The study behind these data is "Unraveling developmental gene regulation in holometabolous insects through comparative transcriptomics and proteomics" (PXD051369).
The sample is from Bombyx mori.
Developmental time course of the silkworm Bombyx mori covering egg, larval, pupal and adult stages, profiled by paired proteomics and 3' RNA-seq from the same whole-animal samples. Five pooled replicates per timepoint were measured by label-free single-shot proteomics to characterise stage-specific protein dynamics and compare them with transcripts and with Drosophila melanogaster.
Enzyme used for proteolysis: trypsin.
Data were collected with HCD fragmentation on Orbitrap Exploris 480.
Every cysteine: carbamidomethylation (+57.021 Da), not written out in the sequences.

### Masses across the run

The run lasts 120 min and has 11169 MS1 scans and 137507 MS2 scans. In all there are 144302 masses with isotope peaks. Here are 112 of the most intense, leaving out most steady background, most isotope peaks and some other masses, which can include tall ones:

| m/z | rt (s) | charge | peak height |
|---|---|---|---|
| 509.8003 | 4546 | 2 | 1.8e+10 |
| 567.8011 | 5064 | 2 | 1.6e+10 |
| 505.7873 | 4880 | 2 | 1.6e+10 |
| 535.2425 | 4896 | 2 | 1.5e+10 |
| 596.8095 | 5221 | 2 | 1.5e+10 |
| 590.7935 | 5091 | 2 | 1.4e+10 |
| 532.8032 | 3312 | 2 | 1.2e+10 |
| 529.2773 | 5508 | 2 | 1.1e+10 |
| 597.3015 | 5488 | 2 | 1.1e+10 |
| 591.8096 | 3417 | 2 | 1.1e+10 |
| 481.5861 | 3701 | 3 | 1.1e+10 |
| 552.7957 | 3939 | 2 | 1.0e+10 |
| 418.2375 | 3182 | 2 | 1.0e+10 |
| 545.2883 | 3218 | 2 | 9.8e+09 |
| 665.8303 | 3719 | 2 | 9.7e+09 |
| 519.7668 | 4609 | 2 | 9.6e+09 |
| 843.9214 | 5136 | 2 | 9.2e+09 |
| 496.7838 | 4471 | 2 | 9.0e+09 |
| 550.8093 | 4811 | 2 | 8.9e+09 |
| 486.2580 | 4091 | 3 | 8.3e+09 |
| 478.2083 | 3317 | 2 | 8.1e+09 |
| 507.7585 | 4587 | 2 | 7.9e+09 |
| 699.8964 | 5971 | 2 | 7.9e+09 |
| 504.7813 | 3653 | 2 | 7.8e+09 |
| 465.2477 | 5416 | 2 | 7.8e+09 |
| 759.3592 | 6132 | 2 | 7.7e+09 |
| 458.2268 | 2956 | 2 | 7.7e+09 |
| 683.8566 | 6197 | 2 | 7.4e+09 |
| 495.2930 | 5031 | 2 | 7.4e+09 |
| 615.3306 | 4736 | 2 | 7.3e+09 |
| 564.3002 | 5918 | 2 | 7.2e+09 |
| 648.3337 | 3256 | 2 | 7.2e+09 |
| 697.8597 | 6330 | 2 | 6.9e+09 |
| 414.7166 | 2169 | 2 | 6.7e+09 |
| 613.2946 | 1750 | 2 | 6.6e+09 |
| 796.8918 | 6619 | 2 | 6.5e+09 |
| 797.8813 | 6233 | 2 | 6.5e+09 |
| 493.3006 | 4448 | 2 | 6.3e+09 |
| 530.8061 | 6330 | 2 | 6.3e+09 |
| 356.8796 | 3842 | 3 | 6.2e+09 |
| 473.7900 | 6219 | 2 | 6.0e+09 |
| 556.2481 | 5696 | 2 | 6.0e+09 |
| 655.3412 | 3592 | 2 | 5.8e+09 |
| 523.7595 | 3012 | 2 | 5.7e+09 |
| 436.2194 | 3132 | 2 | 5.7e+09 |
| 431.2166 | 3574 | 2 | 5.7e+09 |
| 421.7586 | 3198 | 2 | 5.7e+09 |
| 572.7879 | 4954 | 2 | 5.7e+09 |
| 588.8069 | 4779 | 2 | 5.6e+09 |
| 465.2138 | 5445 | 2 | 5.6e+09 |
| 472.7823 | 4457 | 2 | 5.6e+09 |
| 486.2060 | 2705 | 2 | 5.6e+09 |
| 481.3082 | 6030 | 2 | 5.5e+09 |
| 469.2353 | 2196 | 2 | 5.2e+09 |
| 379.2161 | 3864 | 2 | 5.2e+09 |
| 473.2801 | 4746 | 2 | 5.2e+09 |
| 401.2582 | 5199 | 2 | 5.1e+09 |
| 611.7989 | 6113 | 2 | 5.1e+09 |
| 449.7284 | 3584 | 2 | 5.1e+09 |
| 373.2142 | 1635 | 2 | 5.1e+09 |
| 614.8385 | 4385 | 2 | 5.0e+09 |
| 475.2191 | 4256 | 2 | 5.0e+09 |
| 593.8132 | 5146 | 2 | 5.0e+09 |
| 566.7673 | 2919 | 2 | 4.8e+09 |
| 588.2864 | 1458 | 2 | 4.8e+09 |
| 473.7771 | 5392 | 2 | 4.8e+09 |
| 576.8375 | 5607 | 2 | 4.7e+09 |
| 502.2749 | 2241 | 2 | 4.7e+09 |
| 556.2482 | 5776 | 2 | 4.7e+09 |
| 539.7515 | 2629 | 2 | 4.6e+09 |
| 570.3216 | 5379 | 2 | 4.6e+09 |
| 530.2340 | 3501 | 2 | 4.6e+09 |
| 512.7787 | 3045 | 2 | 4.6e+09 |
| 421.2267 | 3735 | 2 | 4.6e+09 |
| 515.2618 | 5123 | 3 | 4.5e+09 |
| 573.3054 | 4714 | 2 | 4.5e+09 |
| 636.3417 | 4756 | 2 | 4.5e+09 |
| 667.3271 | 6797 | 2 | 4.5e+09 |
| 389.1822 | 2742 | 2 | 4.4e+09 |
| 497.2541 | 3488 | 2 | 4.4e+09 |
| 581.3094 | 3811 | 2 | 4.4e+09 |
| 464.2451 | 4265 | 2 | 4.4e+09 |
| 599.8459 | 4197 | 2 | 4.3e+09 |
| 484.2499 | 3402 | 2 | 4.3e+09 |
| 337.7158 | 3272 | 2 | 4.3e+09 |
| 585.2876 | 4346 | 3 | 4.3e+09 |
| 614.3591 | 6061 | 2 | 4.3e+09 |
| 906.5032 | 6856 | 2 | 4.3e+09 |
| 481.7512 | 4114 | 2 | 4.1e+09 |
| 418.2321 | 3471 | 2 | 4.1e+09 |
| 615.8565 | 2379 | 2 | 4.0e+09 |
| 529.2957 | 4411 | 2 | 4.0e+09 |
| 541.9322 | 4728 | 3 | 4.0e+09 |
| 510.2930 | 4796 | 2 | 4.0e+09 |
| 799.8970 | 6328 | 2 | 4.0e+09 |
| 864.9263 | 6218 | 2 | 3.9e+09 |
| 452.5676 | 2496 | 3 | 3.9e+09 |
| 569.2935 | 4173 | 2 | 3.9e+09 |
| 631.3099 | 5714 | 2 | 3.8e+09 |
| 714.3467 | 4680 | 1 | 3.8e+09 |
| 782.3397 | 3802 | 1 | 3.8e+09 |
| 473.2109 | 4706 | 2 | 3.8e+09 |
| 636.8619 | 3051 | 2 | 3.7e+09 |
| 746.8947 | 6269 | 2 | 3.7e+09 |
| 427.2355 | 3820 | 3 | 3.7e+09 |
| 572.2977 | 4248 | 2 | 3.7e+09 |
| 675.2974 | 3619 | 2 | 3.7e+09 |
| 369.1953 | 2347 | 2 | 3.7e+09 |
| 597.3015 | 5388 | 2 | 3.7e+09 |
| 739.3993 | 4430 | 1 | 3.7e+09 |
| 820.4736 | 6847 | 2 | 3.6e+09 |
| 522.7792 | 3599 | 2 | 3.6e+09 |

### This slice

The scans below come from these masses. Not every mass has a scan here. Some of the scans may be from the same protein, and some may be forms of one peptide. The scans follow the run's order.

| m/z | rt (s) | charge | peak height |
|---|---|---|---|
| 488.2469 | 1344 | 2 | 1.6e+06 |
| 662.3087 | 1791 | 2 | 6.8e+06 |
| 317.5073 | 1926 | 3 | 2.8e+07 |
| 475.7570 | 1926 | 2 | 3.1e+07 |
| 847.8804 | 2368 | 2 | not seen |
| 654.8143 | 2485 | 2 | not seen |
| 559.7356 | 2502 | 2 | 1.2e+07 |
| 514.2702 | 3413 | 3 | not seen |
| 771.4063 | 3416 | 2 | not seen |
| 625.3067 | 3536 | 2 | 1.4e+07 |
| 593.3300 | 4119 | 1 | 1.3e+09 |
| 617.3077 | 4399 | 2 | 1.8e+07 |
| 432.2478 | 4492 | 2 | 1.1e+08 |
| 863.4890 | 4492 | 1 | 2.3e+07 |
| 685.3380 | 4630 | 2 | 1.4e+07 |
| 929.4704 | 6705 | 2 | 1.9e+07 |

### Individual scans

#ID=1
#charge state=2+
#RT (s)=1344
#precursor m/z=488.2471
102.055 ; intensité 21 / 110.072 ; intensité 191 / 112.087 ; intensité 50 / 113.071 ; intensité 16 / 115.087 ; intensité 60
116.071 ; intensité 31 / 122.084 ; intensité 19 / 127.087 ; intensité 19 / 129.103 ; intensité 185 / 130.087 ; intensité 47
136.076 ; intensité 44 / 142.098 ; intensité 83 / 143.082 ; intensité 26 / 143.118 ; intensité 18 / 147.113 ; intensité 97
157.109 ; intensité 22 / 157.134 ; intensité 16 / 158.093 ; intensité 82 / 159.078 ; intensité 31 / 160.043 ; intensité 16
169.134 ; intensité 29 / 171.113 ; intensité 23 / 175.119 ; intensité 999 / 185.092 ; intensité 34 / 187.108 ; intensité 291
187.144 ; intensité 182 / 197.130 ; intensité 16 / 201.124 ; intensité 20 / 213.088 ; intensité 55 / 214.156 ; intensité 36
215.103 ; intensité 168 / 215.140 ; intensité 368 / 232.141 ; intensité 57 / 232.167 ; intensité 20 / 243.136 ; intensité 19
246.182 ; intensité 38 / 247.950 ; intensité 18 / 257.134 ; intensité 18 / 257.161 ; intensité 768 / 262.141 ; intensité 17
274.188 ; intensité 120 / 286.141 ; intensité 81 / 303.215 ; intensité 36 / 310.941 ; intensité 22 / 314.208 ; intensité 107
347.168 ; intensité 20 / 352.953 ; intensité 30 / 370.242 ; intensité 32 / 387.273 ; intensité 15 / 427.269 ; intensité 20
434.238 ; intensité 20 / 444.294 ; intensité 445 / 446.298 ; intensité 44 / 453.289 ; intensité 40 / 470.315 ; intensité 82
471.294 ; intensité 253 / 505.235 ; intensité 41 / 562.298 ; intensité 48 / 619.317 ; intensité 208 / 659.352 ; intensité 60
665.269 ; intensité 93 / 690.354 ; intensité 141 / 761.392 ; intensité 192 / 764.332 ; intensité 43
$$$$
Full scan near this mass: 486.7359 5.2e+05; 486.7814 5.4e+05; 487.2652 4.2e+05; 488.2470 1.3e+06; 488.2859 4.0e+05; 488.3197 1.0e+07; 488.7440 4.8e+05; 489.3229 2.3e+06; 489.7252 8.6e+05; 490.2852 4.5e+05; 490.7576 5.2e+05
Match: DVAAGGATGTR (prob. 90%)
From: Kelch-like protein diablo (A0A8R2R1C1)
Peak annotations:
- 112.09: immonium R-NH3
- 157.11: y1-H2O
- 158.09: y1-NH3
- 175.12: y1
- 187.11: a2
- 215.10: b2
- 286.14: b3
- 434.24: y4
- 562.30: y6
- 619.32: y7
- 690.35: y8
- 761.39: y9

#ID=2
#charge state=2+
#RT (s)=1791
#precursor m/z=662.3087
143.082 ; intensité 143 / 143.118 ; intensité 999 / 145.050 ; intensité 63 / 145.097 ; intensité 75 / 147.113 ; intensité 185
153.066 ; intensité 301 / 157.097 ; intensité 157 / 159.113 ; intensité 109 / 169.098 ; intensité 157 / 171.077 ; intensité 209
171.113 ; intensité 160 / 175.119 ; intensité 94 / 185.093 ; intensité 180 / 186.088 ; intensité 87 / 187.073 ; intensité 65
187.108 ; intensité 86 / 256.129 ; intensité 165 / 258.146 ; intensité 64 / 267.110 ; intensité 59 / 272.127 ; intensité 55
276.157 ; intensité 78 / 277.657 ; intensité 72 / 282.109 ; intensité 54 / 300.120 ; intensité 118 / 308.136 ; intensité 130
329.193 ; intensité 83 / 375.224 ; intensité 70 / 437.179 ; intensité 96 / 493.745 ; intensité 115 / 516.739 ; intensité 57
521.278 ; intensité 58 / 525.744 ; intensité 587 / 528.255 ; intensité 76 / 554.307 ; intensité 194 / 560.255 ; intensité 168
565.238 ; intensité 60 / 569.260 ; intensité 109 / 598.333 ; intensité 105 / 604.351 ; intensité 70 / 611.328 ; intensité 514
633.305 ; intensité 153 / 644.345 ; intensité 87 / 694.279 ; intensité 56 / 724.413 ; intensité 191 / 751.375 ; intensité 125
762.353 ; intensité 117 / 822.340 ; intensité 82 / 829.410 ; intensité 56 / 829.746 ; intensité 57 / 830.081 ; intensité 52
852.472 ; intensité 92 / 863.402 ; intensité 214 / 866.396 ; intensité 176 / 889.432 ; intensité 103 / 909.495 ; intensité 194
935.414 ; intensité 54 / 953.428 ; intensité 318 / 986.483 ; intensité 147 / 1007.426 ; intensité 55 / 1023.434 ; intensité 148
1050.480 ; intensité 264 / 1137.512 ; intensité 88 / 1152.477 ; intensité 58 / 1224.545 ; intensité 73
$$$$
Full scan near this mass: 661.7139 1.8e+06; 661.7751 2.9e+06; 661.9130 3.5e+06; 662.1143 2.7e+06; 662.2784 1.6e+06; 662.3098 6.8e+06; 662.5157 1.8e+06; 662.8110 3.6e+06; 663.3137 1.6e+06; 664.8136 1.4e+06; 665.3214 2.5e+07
Match: VSSPSDTEM[Oxidation]QVK (prob. 99%)
From: Phosphomannomutase (101737280, A0A8R2AK13)
Peak annotations:
- 147.11: y1
- 159.11: a2
- 169.10: b2-H2O
- 187.11: b2
- 256.13: b3-H2O
- 272.13: internal SSP
- 282.11: internal PSD-H2O
- 300.12: internal PSD
- 493.75: y9-CH4SO++
- 516.74: y9-H2O++
- 521.28: y4
- 525.74: y9++
- 560.26: y10-H2O++
- 569.26: y10++
- 751.38: y6
- 866.40: y7
- 889.43: y8-CH4SO
- 935.41: y8-H2O
- 953.43: y8
- 986.48: y9-CH4SO
- 1050.48: y9
- 1137.51: y10
- 1224.55: y11

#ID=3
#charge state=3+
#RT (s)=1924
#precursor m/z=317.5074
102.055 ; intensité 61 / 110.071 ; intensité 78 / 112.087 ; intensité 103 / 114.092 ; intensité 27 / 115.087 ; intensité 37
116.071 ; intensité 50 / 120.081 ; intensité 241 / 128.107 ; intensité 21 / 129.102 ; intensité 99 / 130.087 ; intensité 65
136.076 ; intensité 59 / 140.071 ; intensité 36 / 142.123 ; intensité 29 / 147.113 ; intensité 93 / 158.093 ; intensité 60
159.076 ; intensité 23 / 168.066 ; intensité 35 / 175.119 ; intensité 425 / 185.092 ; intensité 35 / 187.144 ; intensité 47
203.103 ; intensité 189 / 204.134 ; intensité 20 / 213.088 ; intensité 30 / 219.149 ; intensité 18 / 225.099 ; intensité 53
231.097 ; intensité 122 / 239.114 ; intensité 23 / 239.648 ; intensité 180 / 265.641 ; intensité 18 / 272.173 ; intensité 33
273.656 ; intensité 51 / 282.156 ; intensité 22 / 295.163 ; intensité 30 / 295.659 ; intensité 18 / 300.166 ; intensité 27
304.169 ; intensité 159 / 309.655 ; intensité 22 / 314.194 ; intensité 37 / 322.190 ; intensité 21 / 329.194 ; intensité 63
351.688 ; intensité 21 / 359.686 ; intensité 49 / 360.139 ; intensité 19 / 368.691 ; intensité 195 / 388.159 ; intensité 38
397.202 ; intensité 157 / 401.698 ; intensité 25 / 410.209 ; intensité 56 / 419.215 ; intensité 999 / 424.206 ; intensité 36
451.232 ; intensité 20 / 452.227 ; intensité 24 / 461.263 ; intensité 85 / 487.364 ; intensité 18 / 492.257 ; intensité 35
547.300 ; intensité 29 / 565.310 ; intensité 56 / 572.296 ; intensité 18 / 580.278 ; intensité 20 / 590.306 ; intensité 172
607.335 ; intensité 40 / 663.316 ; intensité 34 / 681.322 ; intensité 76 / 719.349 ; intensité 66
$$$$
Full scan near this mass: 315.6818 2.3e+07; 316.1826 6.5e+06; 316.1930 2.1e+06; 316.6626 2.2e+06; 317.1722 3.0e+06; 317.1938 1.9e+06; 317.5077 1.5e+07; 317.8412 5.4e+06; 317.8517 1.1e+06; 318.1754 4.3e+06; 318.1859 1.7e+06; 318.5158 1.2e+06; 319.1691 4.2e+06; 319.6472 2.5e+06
Match: ITEEFRR (prob. 99%)
From: Phosphomannomutase (101737280, A0A8R2AK13)
Peak annotations:
- 102.06: immonium E
- 112.09: immonium R-NH3
- 120.08: immonium F
- 158.09: y1-NH3
- 175.12: y1
- 187.14: a2
- 203.10: internal TE-CO
- 213.09: internal TE-H2O
- 231.10: internal TE
- 239.65: y3++
- 295.16: y4-H2O++
- 295.66: y4-NH3++
- 304.17: y4++
- 314.19: y2-NH3
- 359.69: y5-H2O++
- 360.14: internal TEE
- 368.69: y5++
- 410.21: y6-H2O++
- 419.22: y6++
- 461.26: y3-NH3
- 590.31: y4-NH3
- 607.34: y4
- 719.35: y5-NH3

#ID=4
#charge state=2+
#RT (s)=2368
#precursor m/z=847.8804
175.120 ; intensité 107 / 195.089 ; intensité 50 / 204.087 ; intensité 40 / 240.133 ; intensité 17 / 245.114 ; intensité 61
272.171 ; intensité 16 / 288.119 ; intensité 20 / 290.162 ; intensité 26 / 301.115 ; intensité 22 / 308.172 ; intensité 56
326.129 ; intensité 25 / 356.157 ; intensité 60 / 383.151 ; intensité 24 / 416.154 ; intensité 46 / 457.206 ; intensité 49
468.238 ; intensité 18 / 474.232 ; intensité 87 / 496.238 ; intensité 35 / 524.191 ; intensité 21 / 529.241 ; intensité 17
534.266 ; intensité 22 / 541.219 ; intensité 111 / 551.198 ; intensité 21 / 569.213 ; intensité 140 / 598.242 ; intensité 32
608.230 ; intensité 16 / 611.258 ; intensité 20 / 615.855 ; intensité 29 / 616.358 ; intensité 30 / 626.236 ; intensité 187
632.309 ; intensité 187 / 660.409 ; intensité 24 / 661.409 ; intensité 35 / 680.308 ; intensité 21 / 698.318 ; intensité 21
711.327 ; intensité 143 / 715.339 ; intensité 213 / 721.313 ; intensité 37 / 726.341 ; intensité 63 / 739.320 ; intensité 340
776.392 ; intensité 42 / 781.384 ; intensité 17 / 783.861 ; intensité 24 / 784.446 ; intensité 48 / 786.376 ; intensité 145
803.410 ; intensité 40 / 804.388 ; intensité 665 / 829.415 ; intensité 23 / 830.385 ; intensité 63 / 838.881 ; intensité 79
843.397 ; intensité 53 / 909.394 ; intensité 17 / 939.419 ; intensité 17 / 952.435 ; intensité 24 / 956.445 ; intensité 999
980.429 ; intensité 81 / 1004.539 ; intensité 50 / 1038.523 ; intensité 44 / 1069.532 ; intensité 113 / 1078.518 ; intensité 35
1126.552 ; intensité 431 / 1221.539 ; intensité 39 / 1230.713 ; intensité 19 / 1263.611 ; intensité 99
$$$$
Match: no confident match

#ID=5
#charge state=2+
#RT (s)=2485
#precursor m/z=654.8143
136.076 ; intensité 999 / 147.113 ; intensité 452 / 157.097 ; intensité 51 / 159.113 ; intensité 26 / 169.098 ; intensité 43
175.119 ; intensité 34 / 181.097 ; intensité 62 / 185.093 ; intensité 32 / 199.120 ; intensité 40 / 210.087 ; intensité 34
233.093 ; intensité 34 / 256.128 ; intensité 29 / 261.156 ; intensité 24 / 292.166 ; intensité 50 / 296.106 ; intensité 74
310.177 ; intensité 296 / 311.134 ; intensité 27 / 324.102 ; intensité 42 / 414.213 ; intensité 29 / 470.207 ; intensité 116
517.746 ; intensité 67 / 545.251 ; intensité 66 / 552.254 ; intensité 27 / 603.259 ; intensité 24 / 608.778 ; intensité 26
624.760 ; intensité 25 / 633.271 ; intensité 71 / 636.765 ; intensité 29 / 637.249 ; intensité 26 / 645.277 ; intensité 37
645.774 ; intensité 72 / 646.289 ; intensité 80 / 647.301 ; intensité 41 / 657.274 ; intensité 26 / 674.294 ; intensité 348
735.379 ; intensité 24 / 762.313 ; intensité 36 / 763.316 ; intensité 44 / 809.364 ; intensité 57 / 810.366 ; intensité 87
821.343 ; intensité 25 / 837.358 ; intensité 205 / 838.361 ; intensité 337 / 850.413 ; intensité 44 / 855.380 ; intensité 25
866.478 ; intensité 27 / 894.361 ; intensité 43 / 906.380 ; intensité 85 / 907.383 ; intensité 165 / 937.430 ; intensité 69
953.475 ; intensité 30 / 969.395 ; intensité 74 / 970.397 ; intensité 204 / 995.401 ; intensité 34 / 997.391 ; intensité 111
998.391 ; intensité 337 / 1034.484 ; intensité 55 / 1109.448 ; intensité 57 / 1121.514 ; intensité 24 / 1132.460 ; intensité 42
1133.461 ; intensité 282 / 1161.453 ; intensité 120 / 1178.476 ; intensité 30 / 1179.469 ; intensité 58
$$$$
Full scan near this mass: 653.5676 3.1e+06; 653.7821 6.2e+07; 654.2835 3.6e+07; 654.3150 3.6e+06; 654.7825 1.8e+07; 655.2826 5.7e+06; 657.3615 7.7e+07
Match: VSSPSDTEMQVK isolated at M+1 (prob. 99%)
From: Phosphomannomutase (101737280, A0A8R2AK13)
Peak annotations:
- 147.11: y1
- 159.11: a2
- 169.10: b2-H2O
- 256.13: b3-H2O
- 517.75: y9++
- 552.25: y10-H2O++
- 674.29: b7
- 735.38: y6
- 937.43: y8
- 1034.48: y9
- 1121.51: y10

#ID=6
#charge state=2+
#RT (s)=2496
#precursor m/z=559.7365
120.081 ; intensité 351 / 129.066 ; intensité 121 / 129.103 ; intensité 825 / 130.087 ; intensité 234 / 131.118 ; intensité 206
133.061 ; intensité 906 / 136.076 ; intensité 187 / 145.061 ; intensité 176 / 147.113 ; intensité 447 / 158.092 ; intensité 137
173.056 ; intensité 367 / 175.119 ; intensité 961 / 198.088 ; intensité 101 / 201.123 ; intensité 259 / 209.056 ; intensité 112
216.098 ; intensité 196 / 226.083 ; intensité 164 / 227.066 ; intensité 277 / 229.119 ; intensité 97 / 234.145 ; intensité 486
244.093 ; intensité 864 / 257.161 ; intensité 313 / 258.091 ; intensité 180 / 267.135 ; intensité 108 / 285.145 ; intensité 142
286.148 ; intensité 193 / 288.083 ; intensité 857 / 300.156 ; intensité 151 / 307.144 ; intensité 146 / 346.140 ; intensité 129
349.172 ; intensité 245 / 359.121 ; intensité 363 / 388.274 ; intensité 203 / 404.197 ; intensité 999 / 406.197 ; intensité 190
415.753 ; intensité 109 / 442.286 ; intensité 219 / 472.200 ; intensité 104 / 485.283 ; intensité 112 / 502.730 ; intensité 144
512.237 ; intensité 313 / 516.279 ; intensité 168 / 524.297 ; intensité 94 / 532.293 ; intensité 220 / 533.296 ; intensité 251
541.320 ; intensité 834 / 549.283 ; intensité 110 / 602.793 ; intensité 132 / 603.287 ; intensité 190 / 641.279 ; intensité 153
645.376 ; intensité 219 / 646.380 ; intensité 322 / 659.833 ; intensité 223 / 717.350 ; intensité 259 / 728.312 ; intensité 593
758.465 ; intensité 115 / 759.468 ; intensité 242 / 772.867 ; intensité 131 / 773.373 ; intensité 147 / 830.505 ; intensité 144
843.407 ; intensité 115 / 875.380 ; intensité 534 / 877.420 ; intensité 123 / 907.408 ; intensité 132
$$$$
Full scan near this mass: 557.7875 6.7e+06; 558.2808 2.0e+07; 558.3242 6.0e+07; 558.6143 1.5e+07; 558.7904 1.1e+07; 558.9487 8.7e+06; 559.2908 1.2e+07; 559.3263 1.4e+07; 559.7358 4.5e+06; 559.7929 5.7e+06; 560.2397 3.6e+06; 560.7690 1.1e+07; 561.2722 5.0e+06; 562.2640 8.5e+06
Match: DQFSEYDSK (prob. 99%)
From: Phosphomannomutase (101737280, A0A8R2AK13)
Peak annotations:
- 120.08: immonium F
- 129.10: y1-H2O
- 130.09: y1-NH3
- 136.08: immonium Y
- 147.11: y1
- 216.10: a2
- 226.08: b2-H2O
- 227.07: b2-NH3
- 234.15: y2
- 244.09: b2
- 349.17: y3
- 512.24: y4
- 641.28: y5
- 728.31: y6
- 875.38: y7

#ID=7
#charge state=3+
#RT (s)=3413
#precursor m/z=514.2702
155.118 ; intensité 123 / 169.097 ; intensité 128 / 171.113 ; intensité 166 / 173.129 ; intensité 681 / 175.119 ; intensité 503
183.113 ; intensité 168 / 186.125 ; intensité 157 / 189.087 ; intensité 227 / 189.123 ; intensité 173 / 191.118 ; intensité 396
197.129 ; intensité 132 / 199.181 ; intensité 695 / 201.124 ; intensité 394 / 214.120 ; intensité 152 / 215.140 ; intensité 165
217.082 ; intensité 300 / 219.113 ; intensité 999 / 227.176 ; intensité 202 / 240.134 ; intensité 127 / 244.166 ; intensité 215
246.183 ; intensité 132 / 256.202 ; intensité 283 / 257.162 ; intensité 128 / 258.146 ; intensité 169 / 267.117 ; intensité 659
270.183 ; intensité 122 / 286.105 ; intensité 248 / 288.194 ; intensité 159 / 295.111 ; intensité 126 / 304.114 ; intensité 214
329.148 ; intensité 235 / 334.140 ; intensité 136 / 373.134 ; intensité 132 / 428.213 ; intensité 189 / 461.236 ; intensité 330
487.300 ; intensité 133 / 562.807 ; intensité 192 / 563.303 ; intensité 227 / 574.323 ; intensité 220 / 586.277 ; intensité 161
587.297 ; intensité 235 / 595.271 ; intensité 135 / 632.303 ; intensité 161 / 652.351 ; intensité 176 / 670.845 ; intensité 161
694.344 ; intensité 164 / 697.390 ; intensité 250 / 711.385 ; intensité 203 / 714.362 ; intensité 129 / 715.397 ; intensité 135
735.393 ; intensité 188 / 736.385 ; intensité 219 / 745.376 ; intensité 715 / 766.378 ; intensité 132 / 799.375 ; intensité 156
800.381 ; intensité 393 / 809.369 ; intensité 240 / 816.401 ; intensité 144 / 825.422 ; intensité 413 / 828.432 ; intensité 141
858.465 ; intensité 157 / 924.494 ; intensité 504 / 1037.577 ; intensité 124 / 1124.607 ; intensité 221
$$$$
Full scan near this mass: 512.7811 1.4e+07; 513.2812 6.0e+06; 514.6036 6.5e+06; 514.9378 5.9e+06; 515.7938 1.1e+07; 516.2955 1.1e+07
Match: LSSESIVNHLGEQK (prob. 99%)
From: Phosphomannomutase (101737280, A0A8R2AK13)
Peak annotations:
- 173.13: a2
- 183.11: b2-H2O
- 201.12: b2
- 257.16: y2-H2O
- 258.15: y2-NH3
- 286.11: internal SSE-H2O
- 304.11: internal SSE
- 428.21: internal LGEQ
- 461.24: y4
- 562.81: y10++
- 574.32: y5
- 670.85: y12++
- 711.39: y6
- 714.36: y13++
- 825.42: y7
- 924.49: y8
- 1037.58: y9
- 1124.61: y10

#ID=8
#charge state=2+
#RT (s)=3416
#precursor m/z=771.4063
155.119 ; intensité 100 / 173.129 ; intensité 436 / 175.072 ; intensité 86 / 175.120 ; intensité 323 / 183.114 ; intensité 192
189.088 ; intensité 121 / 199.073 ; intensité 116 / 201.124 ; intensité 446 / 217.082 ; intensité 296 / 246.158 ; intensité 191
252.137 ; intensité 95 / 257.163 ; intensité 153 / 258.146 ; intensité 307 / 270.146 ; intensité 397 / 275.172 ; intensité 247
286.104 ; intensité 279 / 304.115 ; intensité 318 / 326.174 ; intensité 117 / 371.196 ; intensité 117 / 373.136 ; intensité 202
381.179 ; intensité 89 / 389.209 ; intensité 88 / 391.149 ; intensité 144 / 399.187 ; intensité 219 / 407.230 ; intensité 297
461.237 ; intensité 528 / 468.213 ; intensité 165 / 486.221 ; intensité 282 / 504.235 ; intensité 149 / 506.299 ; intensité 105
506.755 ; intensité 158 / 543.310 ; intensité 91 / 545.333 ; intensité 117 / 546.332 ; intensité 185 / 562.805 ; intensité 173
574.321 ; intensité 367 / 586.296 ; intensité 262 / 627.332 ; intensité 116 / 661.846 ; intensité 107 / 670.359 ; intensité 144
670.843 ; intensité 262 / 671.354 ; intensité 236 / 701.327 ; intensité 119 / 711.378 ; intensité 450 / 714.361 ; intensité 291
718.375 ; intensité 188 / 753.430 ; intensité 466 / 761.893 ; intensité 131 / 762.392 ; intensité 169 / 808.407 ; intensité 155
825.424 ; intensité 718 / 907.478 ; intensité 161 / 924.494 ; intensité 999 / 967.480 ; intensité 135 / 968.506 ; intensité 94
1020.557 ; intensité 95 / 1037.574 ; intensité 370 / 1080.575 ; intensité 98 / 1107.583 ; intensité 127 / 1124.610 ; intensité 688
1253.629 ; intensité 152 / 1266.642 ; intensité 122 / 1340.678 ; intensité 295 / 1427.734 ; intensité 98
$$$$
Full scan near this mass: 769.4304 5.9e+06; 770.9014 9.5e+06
Match: LSSESIVNHLGEQK isolated at M+1 (prob. 99%)
From: Phosphomannomutase (101737280, A0A8R2AK13)
Peak annotations:
- 173.13: a2
- 175.07: internal SS
- 183.11: b2-H2O
- 189.09: internal SE-CO
- 199.07: internal SE-H2O
- 201.12: b2
- 217.08: internal SE
- 257.16: y2-H2O
- 258.15: y2-NH3
- 270.15: b3-H2O
- 275.17: y2
- 286.10: internal SSE-H2O
- 304.12: internal SSE
- 391.15: internal SSES
- 399.19: b4-H2O
- 461.24: y4
- 486.22: b5-H2O
- 504.24: b5
- 562.81: y10++
- 574.32: y5
- 627.33: y11++
- 661.85: y12-H2O++
- 670.84: y12++
- 711.38: y6
- 714.36: y13++
- 761.89: prec-H2O++
- 762.39: prec-NH3++
- 808.41: y7-NH3
- 825.42: y7
- 907.48: y8-NH3
- 924.49: y8
- 967.48: b9
- 1020.56: y9-NH3
- 1037.57: y9
- 1080.58: b10
- 1107.58: y10-NH3
- 1124.61: y10
- 1253.63: y11
- 1266.64: b12
- 1340.68: y12
- 1427.73: y13

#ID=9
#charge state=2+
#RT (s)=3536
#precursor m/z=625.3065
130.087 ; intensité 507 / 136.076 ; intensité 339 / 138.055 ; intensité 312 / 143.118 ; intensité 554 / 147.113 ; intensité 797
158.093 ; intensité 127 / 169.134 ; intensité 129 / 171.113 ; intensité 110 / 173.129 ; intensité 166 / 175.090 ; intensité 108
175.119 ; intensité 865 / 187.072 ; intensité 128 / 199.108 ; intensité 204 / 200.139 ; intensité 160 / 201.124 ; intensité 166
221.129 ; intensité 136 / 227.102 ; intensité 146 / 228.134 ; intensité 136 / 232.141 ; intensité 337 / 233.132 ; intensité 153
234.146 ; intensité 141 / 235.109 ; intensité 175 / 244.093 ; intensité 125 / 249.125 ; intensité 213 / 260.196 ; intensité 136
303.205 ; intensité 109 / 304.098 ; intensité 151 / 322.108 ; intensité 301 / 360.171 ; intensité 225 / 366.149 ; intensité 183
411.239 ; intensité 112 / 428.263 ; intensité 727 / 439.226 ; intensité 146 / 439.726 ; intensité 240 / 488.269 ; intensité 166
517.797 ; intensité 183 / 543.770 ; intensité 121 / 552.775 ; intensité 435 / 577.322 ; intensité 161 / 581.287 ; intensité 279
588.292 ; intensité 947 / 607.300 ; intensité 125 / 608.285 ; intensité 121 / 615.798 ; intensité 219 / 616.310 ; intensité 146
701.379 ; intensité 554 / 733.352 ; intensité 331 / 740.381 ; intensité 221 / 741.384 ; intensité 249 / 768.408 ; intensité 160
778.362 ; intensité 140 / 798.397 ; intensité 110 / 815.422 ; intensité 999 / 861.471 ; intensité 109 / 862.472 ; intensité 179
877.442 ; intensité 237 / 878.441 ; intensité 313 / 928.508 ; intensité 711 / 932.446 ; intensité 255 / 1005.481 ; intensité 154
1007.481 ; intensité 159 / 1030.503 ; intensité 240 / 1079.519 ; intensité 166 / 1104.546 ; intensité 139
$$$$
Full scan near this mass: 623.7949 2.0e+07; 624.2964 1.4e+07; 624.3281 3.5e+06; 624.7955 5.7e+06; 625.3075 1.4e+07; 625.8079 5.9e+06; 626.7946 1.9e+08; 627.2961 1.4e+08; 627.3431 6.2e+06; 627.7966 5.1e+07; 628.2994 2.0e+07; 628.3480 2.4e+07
Match: SSM[Oxidation]LNICPVGR (prob. 99%)
From: Phosphomannomutase (101737280, A0A8R2AK13)
Peak annotations:
- 158.09: y1-NH3
- 175.12: y1
- 232.14: y2
- 304.10: b3-H2O
- 322.11: b3
- 411.24: y4-NH3
- 428.26: y4
- 588.29: y5
- 701.38: y6
- 798.40: y7-NH3
- 815.42: y7
- 928.51: y8

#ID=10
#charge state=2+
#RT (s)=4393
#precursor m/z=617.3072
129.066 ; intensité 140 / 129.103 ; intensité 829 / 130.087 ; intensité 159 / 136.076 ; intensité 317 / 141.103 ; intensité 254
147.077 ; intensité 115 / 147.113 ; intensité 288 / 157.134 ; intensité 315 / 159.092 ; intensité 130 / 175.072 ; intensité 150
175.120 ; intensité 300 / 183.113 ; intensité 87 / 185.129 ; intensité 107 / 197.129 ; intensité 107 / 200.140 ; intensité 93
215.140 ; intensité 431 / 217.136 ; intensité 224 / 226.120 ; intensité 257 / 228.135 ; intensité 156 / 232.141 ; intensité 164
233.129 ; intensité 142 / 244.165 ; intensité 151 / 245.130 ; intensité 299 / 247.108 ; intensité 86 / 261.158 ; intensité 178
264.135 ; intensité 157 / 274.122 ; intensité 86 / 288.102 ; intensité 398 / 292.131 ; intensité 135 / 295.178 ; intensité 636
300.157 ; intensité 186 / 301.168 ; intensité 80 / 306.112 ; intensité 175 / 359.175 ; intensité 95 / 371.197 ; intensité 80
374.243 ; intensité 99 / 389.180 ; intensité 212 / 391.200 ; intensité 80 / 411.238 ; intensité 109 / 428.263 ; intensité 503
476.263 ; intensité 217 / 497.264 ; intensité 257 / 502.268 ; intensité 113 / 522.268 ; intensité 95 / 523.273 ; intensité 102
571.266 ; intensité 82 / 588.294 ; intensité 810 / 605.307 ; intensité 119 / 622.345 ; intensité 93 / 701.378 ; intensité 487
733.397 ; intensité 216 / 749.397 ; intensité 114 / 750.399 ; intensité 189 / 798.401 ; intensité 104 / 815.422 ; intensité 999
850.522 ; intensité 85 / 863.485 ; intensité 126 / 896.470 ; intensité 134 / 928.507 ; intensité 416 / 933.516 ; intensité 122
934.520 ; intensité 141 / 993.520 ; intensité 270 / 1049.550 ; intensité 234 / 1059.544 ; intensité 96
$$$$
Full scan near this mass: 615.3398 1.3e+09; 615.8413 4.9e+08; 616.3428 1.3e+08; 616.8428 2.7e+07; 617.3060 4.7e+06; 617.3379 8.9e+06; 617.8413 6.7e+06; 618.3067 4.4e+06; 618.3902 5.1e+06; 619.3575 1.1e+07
Compared with scan 9, the neutral mass is about 16.00 Da lighter. The peaks in common include scan 9's y1, y2, y4, y5, y6, y7 and y8. Shifted by that mass: scan 9's b3 to 306.11.
Match: SSMLNICPVGR (prob. 99%)
From: Phosphomannomutase (101737280, A0A8R2AK13)
Peak annotations:
- 147.08: a2
- 175.07: b2
- 175.12: y1
- 232.14: y2
- 288.10: b3-H2O
- 306.11: b3
- 359.18: internal MLN
- 411.24: y4-NH3
- 428.26: y4
- 571.27: y5-NH3
- 588.29: y5
- 701.38: y6
- 798.40: y7-NH3
- 815.42: y7
- 928.51: y8
- 1059.54: y9

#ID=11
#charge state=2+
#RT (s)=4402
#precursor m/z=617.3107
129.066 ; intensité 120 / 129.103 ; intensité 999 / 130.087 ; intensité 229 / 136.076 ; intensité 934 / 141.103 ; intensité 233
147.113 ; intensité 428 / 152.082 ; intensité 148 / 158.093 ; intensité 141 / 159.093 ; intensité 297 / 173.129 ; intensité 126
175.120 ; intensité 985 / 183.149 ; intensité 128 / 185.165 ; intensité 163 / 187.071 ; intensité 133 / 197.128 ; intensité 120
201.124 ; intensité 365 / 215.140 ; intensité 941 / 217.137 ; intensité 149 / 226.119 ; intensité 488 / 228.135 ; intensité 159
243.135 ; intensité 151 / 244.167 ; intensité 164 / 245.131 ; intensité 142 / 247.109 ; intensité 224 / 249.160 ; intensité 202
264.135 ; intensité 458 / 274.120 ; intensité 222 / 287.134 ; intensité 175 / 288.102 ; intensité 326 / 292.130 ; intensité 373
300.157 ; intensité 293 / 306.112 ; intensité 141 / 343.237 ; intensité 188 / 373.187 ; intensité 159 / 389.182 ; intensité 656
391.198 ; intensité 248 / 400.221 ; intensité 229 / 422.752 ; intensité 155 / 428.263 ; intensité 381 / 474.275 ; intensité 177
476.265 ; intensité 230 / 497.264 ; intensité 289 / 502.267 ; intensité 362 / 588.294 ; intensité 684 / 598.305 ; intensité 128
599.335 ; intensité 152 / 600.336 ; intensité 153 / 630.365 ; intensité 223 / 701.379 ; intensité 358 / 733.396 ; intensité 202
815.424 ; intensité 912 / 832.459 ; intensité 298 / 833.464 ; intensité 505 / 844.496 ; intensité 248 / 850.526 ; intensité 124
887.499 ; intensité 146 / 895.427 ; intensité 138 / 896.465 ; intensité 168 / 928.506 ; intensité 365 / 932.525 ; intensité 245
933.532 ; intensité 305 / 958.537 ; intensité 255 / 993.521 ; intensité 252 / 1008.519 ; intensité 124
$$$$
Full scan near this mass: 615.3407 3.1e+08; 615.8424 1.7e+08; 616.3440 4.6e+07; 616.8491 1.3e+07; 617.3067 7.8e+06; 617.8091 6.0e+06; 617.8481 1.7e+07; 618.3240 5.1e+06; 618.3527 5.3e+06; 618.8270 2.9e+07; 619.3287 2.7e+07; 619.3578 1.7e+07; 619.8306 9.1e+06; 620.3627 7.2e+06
Same precursor as scan 10 and at about the same time. Shared peaks include that scan's b3, y1, y4, y5, y6, y7 and y8.
Match: SSMLNICPVGR (prob. 99%)
From: Phosphomannomutase (101737280, A0A8R2AK13)
Peak annotations:
- 158.09: y1-NH3
- 175.12: y1
- 288.10: b3-H2O
- 306.11: b3
- 428.26: y4
- 588.29: y5
- 701.38: y6
- 815.42: y7
- 928.51: y8

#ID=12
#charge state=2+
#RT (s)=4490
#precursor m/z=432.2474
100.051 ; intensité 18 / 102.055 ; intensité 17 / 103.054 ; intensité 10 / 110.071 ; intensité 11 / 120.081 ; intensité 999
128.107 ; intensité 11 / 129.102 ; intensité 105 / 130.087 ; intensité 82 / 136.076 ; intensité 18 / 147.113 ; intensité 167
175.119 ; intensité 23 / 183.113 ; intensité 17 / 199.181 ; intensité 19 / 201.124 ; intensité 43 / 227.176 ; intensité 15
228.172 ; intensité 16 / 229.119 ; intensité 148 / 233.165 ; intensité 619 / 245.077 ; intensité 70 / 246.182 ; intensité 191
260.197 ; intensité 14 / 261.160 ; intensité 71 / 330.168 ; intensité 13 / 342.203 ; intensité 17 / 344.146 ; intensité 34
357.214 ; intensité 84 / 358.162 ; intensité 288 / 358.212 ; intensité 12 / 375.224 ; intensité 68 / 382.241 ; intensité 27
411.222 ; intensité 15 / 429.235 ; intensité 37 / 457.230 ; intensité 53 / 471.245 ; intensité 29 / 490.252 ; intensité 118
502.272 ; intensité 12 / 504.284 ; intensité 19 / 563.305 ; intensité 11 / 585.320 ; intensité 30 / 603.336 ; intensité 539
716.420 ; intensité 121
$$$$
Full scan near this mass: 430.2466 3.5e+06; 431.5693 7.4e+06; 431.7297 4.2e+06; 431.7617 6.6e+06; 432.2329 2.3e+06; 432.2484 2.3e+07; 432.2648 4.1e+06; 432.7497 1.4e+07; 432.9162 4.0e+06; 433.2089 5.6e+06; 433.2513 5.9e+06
Match: FILDEVK (prob. 98%)
From: Phosphomannomutase (101737280, A0A8R2AK13)
Peak annotations:
- 102.06: immonium E
- 120.08: immonium F
- 129.10: y1-H2O
- 130.09: y1-NH3
- 147.11: y1
- 199.18: internal IL-CO
- 201.12: internal LD-CO
- 227.18: internal IL
- 228.17: y2-H2O
- 229.12: internal LD
- 233.17: a2
- 245.08: internal DE
- 246.18: y2
- 261.16: b2
- 342.20: internal ILD
- 344.15: internal DEV
- 357.21: y3-H2O
- 358.16: internal LDE
- 375.22: y3
- 457.23: internal LDEV
- 471.25: internal ILDE
- 490.25: y4
- 585.32: y5-H2O
- 603.34: y5
- 716.42: y6

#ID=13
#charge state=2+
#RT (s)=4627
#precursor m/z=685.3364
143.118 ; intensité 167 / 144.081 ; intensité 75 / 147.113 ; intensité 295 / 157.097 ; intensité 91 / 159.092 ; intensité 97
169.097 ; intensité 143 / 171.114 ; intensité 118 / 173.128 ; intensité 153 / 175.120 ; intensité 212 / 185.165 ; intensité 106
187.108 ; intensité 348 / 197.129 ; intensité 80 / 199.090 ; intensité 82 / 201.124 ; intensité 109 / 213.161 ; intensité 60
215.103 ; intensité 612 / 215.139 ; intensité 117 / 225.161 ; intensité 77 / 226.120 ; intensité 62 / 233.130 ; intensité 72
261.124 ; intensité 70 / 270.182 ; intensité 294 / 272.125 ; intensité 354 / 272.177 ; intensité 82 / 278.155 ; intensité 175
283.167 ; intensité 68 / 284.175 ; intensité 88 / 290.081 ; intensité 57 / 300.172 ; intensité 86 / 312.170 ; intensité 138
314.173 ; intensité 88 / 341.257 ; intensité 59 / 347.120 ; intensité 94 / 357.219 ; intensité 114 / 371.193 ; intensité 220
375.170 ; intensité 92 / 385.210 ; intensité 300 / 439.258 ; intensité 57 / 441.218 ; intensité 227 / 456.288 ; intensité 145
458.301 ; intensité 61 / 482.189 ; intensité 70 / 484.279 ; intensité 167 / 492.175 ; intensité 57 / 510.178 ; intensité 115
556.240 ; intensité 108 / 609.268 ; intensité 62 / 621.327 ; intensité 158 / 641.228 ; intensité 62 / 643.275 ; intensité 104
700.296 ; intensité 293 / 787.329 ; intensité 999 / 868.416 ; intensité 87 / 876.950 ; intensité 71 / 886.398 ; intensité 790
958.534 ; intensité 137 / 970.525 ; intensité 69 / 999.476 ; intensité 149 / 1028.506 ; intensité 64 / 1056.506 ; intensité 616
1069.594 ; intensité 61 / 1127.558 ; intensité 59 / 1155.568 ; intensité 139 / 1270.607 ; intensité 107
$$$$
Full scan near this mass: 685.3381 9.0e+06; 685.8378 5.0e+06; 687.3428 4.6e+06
Match: VDVGLVSGSDYMK (prob. 99%)
From: Phosphomannomutase (101737280, A0A8R2AK13)
Peak annotations:
- 143.12: internal GL-CO
- 147.11: y1
- 157.10: internal VG
- 171.11: internal GL
- 185.17: internal LV-CO
- 187.11: a2
- 213.16: internal LV
- 215.10: b2
- 261.12: y2-NH3
- 270.18: internal VGL
- 272.13: internal DVG
- 278.16: y2
- 314.17: b3
- 347.12: internal SGSD
- 371.19: b4
- 385.21: internal DVGL
- 441.22: y3
- 484.28: b5
- 556.24: y4
- 643.28: y5
- 700.30: y6
- 787.33: y7
- 886.40: y8
- 999.48: y9
- 1056.51: y10
- 1155.57: y11
- 1270.61: y12

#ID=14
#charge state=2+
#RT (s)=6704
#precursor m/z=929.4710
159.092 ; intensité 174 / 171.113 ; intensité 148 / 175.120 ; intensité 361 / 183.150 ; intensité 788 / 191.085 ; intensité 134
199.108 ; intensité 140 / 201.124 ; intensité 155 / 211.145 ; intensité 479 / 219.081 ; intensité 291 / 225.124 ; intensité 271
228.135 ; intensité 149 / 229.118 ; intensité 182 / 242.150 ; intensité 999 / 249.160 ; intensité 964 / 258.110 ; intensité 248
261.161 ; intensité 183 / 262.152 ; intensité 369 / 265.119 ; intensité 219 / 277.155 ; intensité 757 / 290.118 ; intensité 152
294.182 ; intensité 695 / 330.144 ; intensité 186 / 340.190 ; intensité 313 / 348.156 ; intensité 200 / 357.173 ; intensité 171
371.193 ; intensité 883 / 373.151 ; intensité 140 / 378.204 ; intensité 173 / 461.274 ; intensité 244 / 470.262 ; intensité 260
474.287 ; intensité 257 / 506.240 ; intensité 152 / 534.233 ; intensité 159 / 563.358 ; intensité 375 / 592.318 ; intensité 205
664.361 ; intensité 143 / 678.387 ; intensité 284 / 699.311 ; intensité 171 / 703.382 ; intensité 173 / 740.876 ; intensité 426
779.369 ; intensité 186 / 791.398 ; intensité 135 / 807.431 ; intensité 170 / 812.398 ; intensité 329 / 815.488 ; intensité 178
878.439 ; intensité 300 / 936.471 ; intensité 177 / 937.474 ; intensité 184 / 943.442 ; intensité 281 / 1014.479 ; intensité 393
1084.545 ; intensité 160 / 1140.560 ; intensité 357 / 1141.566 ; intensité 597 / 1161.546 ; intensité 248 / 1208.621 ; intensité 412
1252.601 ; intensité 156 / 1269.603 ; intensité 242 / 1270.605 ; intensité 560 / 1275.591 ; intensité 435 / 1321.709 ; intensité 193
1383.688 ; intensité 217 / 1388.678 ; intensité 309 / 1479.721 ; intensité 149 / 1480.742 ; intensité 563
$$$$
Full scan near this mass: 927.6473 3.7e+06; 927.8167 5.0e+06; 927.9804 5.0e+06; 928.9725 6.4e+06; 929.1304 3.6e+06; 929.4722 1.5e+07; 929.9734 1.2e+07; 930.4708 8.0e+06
Match: LQEVINFAMGYMSNIK (prob. 99%)
From: Phosphomannomutase (101737280, A0A8R2AK13)
Peak annotations:
- 225.12: b2-NH3
- 242.15: b2
- 371.19: b3
- 461.27: y4
- 470.26: b4
- 592.32: y5
- 812.40: y7
- 943.44: y8
- 1014.48: y9
- 1161.55: y10
- 1275.59: y11
- 1388.68: y12

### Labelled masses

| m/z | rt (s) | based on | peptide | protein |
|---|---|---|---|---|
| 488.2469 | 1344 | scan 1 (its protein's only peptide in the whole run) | DVAAGGATGTR | Kelch-like protein diablo (A0A8R2R1C1) (rests on one peptide) |
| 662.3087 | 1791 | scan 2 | VSSPSDTEM[Oxidation]QVK | Phosphomannomutase (A0A8R2AK13) |
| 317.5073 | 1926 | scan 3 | ITEEFRR | Phosphomannomutase (A0A8R2AK13) |
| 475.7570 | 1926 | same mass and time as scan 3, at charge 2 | ITEEFRR | Phosphomannomutase (A0A8R2AK13) |
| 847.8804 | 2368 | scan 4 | unassigned | - |
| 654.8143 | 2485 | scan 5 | VSSPSDTEMQVK isolated at M+1 | Phosphomannomutase (A0A8R2AK13) |
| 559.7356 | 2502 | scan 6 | DQFSEYDSK | Phosphomannomutase (A0A8R2AK13) |
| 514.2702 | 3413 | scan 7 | LSSESIVNHLGEQK | Phosphomannomutase (A0A8R2AK13) |
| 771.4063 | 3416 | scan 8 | LSSESIVNHLGEQK isolated at M+1 | Phosphomannomutase (A0A8R2AK13) |
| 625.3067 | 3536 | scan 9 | SSM[Oxidation]LNICPVGR | Phosphomannomutase (A0A8R2AK13) |
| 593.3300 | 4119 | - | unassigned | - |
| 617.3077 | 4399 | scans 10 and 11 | SSMLNICPVGR | Phosphomannomutase (A0A8R2AK13) |
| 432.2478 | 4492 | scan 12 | FILDEVK | Phosphomannomutase (A0A8R2AK13) |
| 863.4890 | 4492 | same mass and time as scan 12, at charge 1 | FILDEVK | Phosphomannomutase (A0A8R2AK13) |
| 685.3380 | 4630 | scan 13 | VDVGLVSGSDYMK | Phosphomannomutase (A0A8R2AK13) |
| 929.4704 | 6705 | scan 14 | LQEVINFAMGYMSNIK | Phosphomannomutase (A0A8R2AK13) |

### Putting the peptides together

- Scans 2, 3, 5, 6, 7, 8, 9, 10, 11, 12, 13 and 14: 8 peptides of Phosphomannomutase (101737280, A0A8R2AK13). These scans cover residues 24-37, 40-52, 84-113, 126-136, 144-152 and 233-244 of its 250 residues.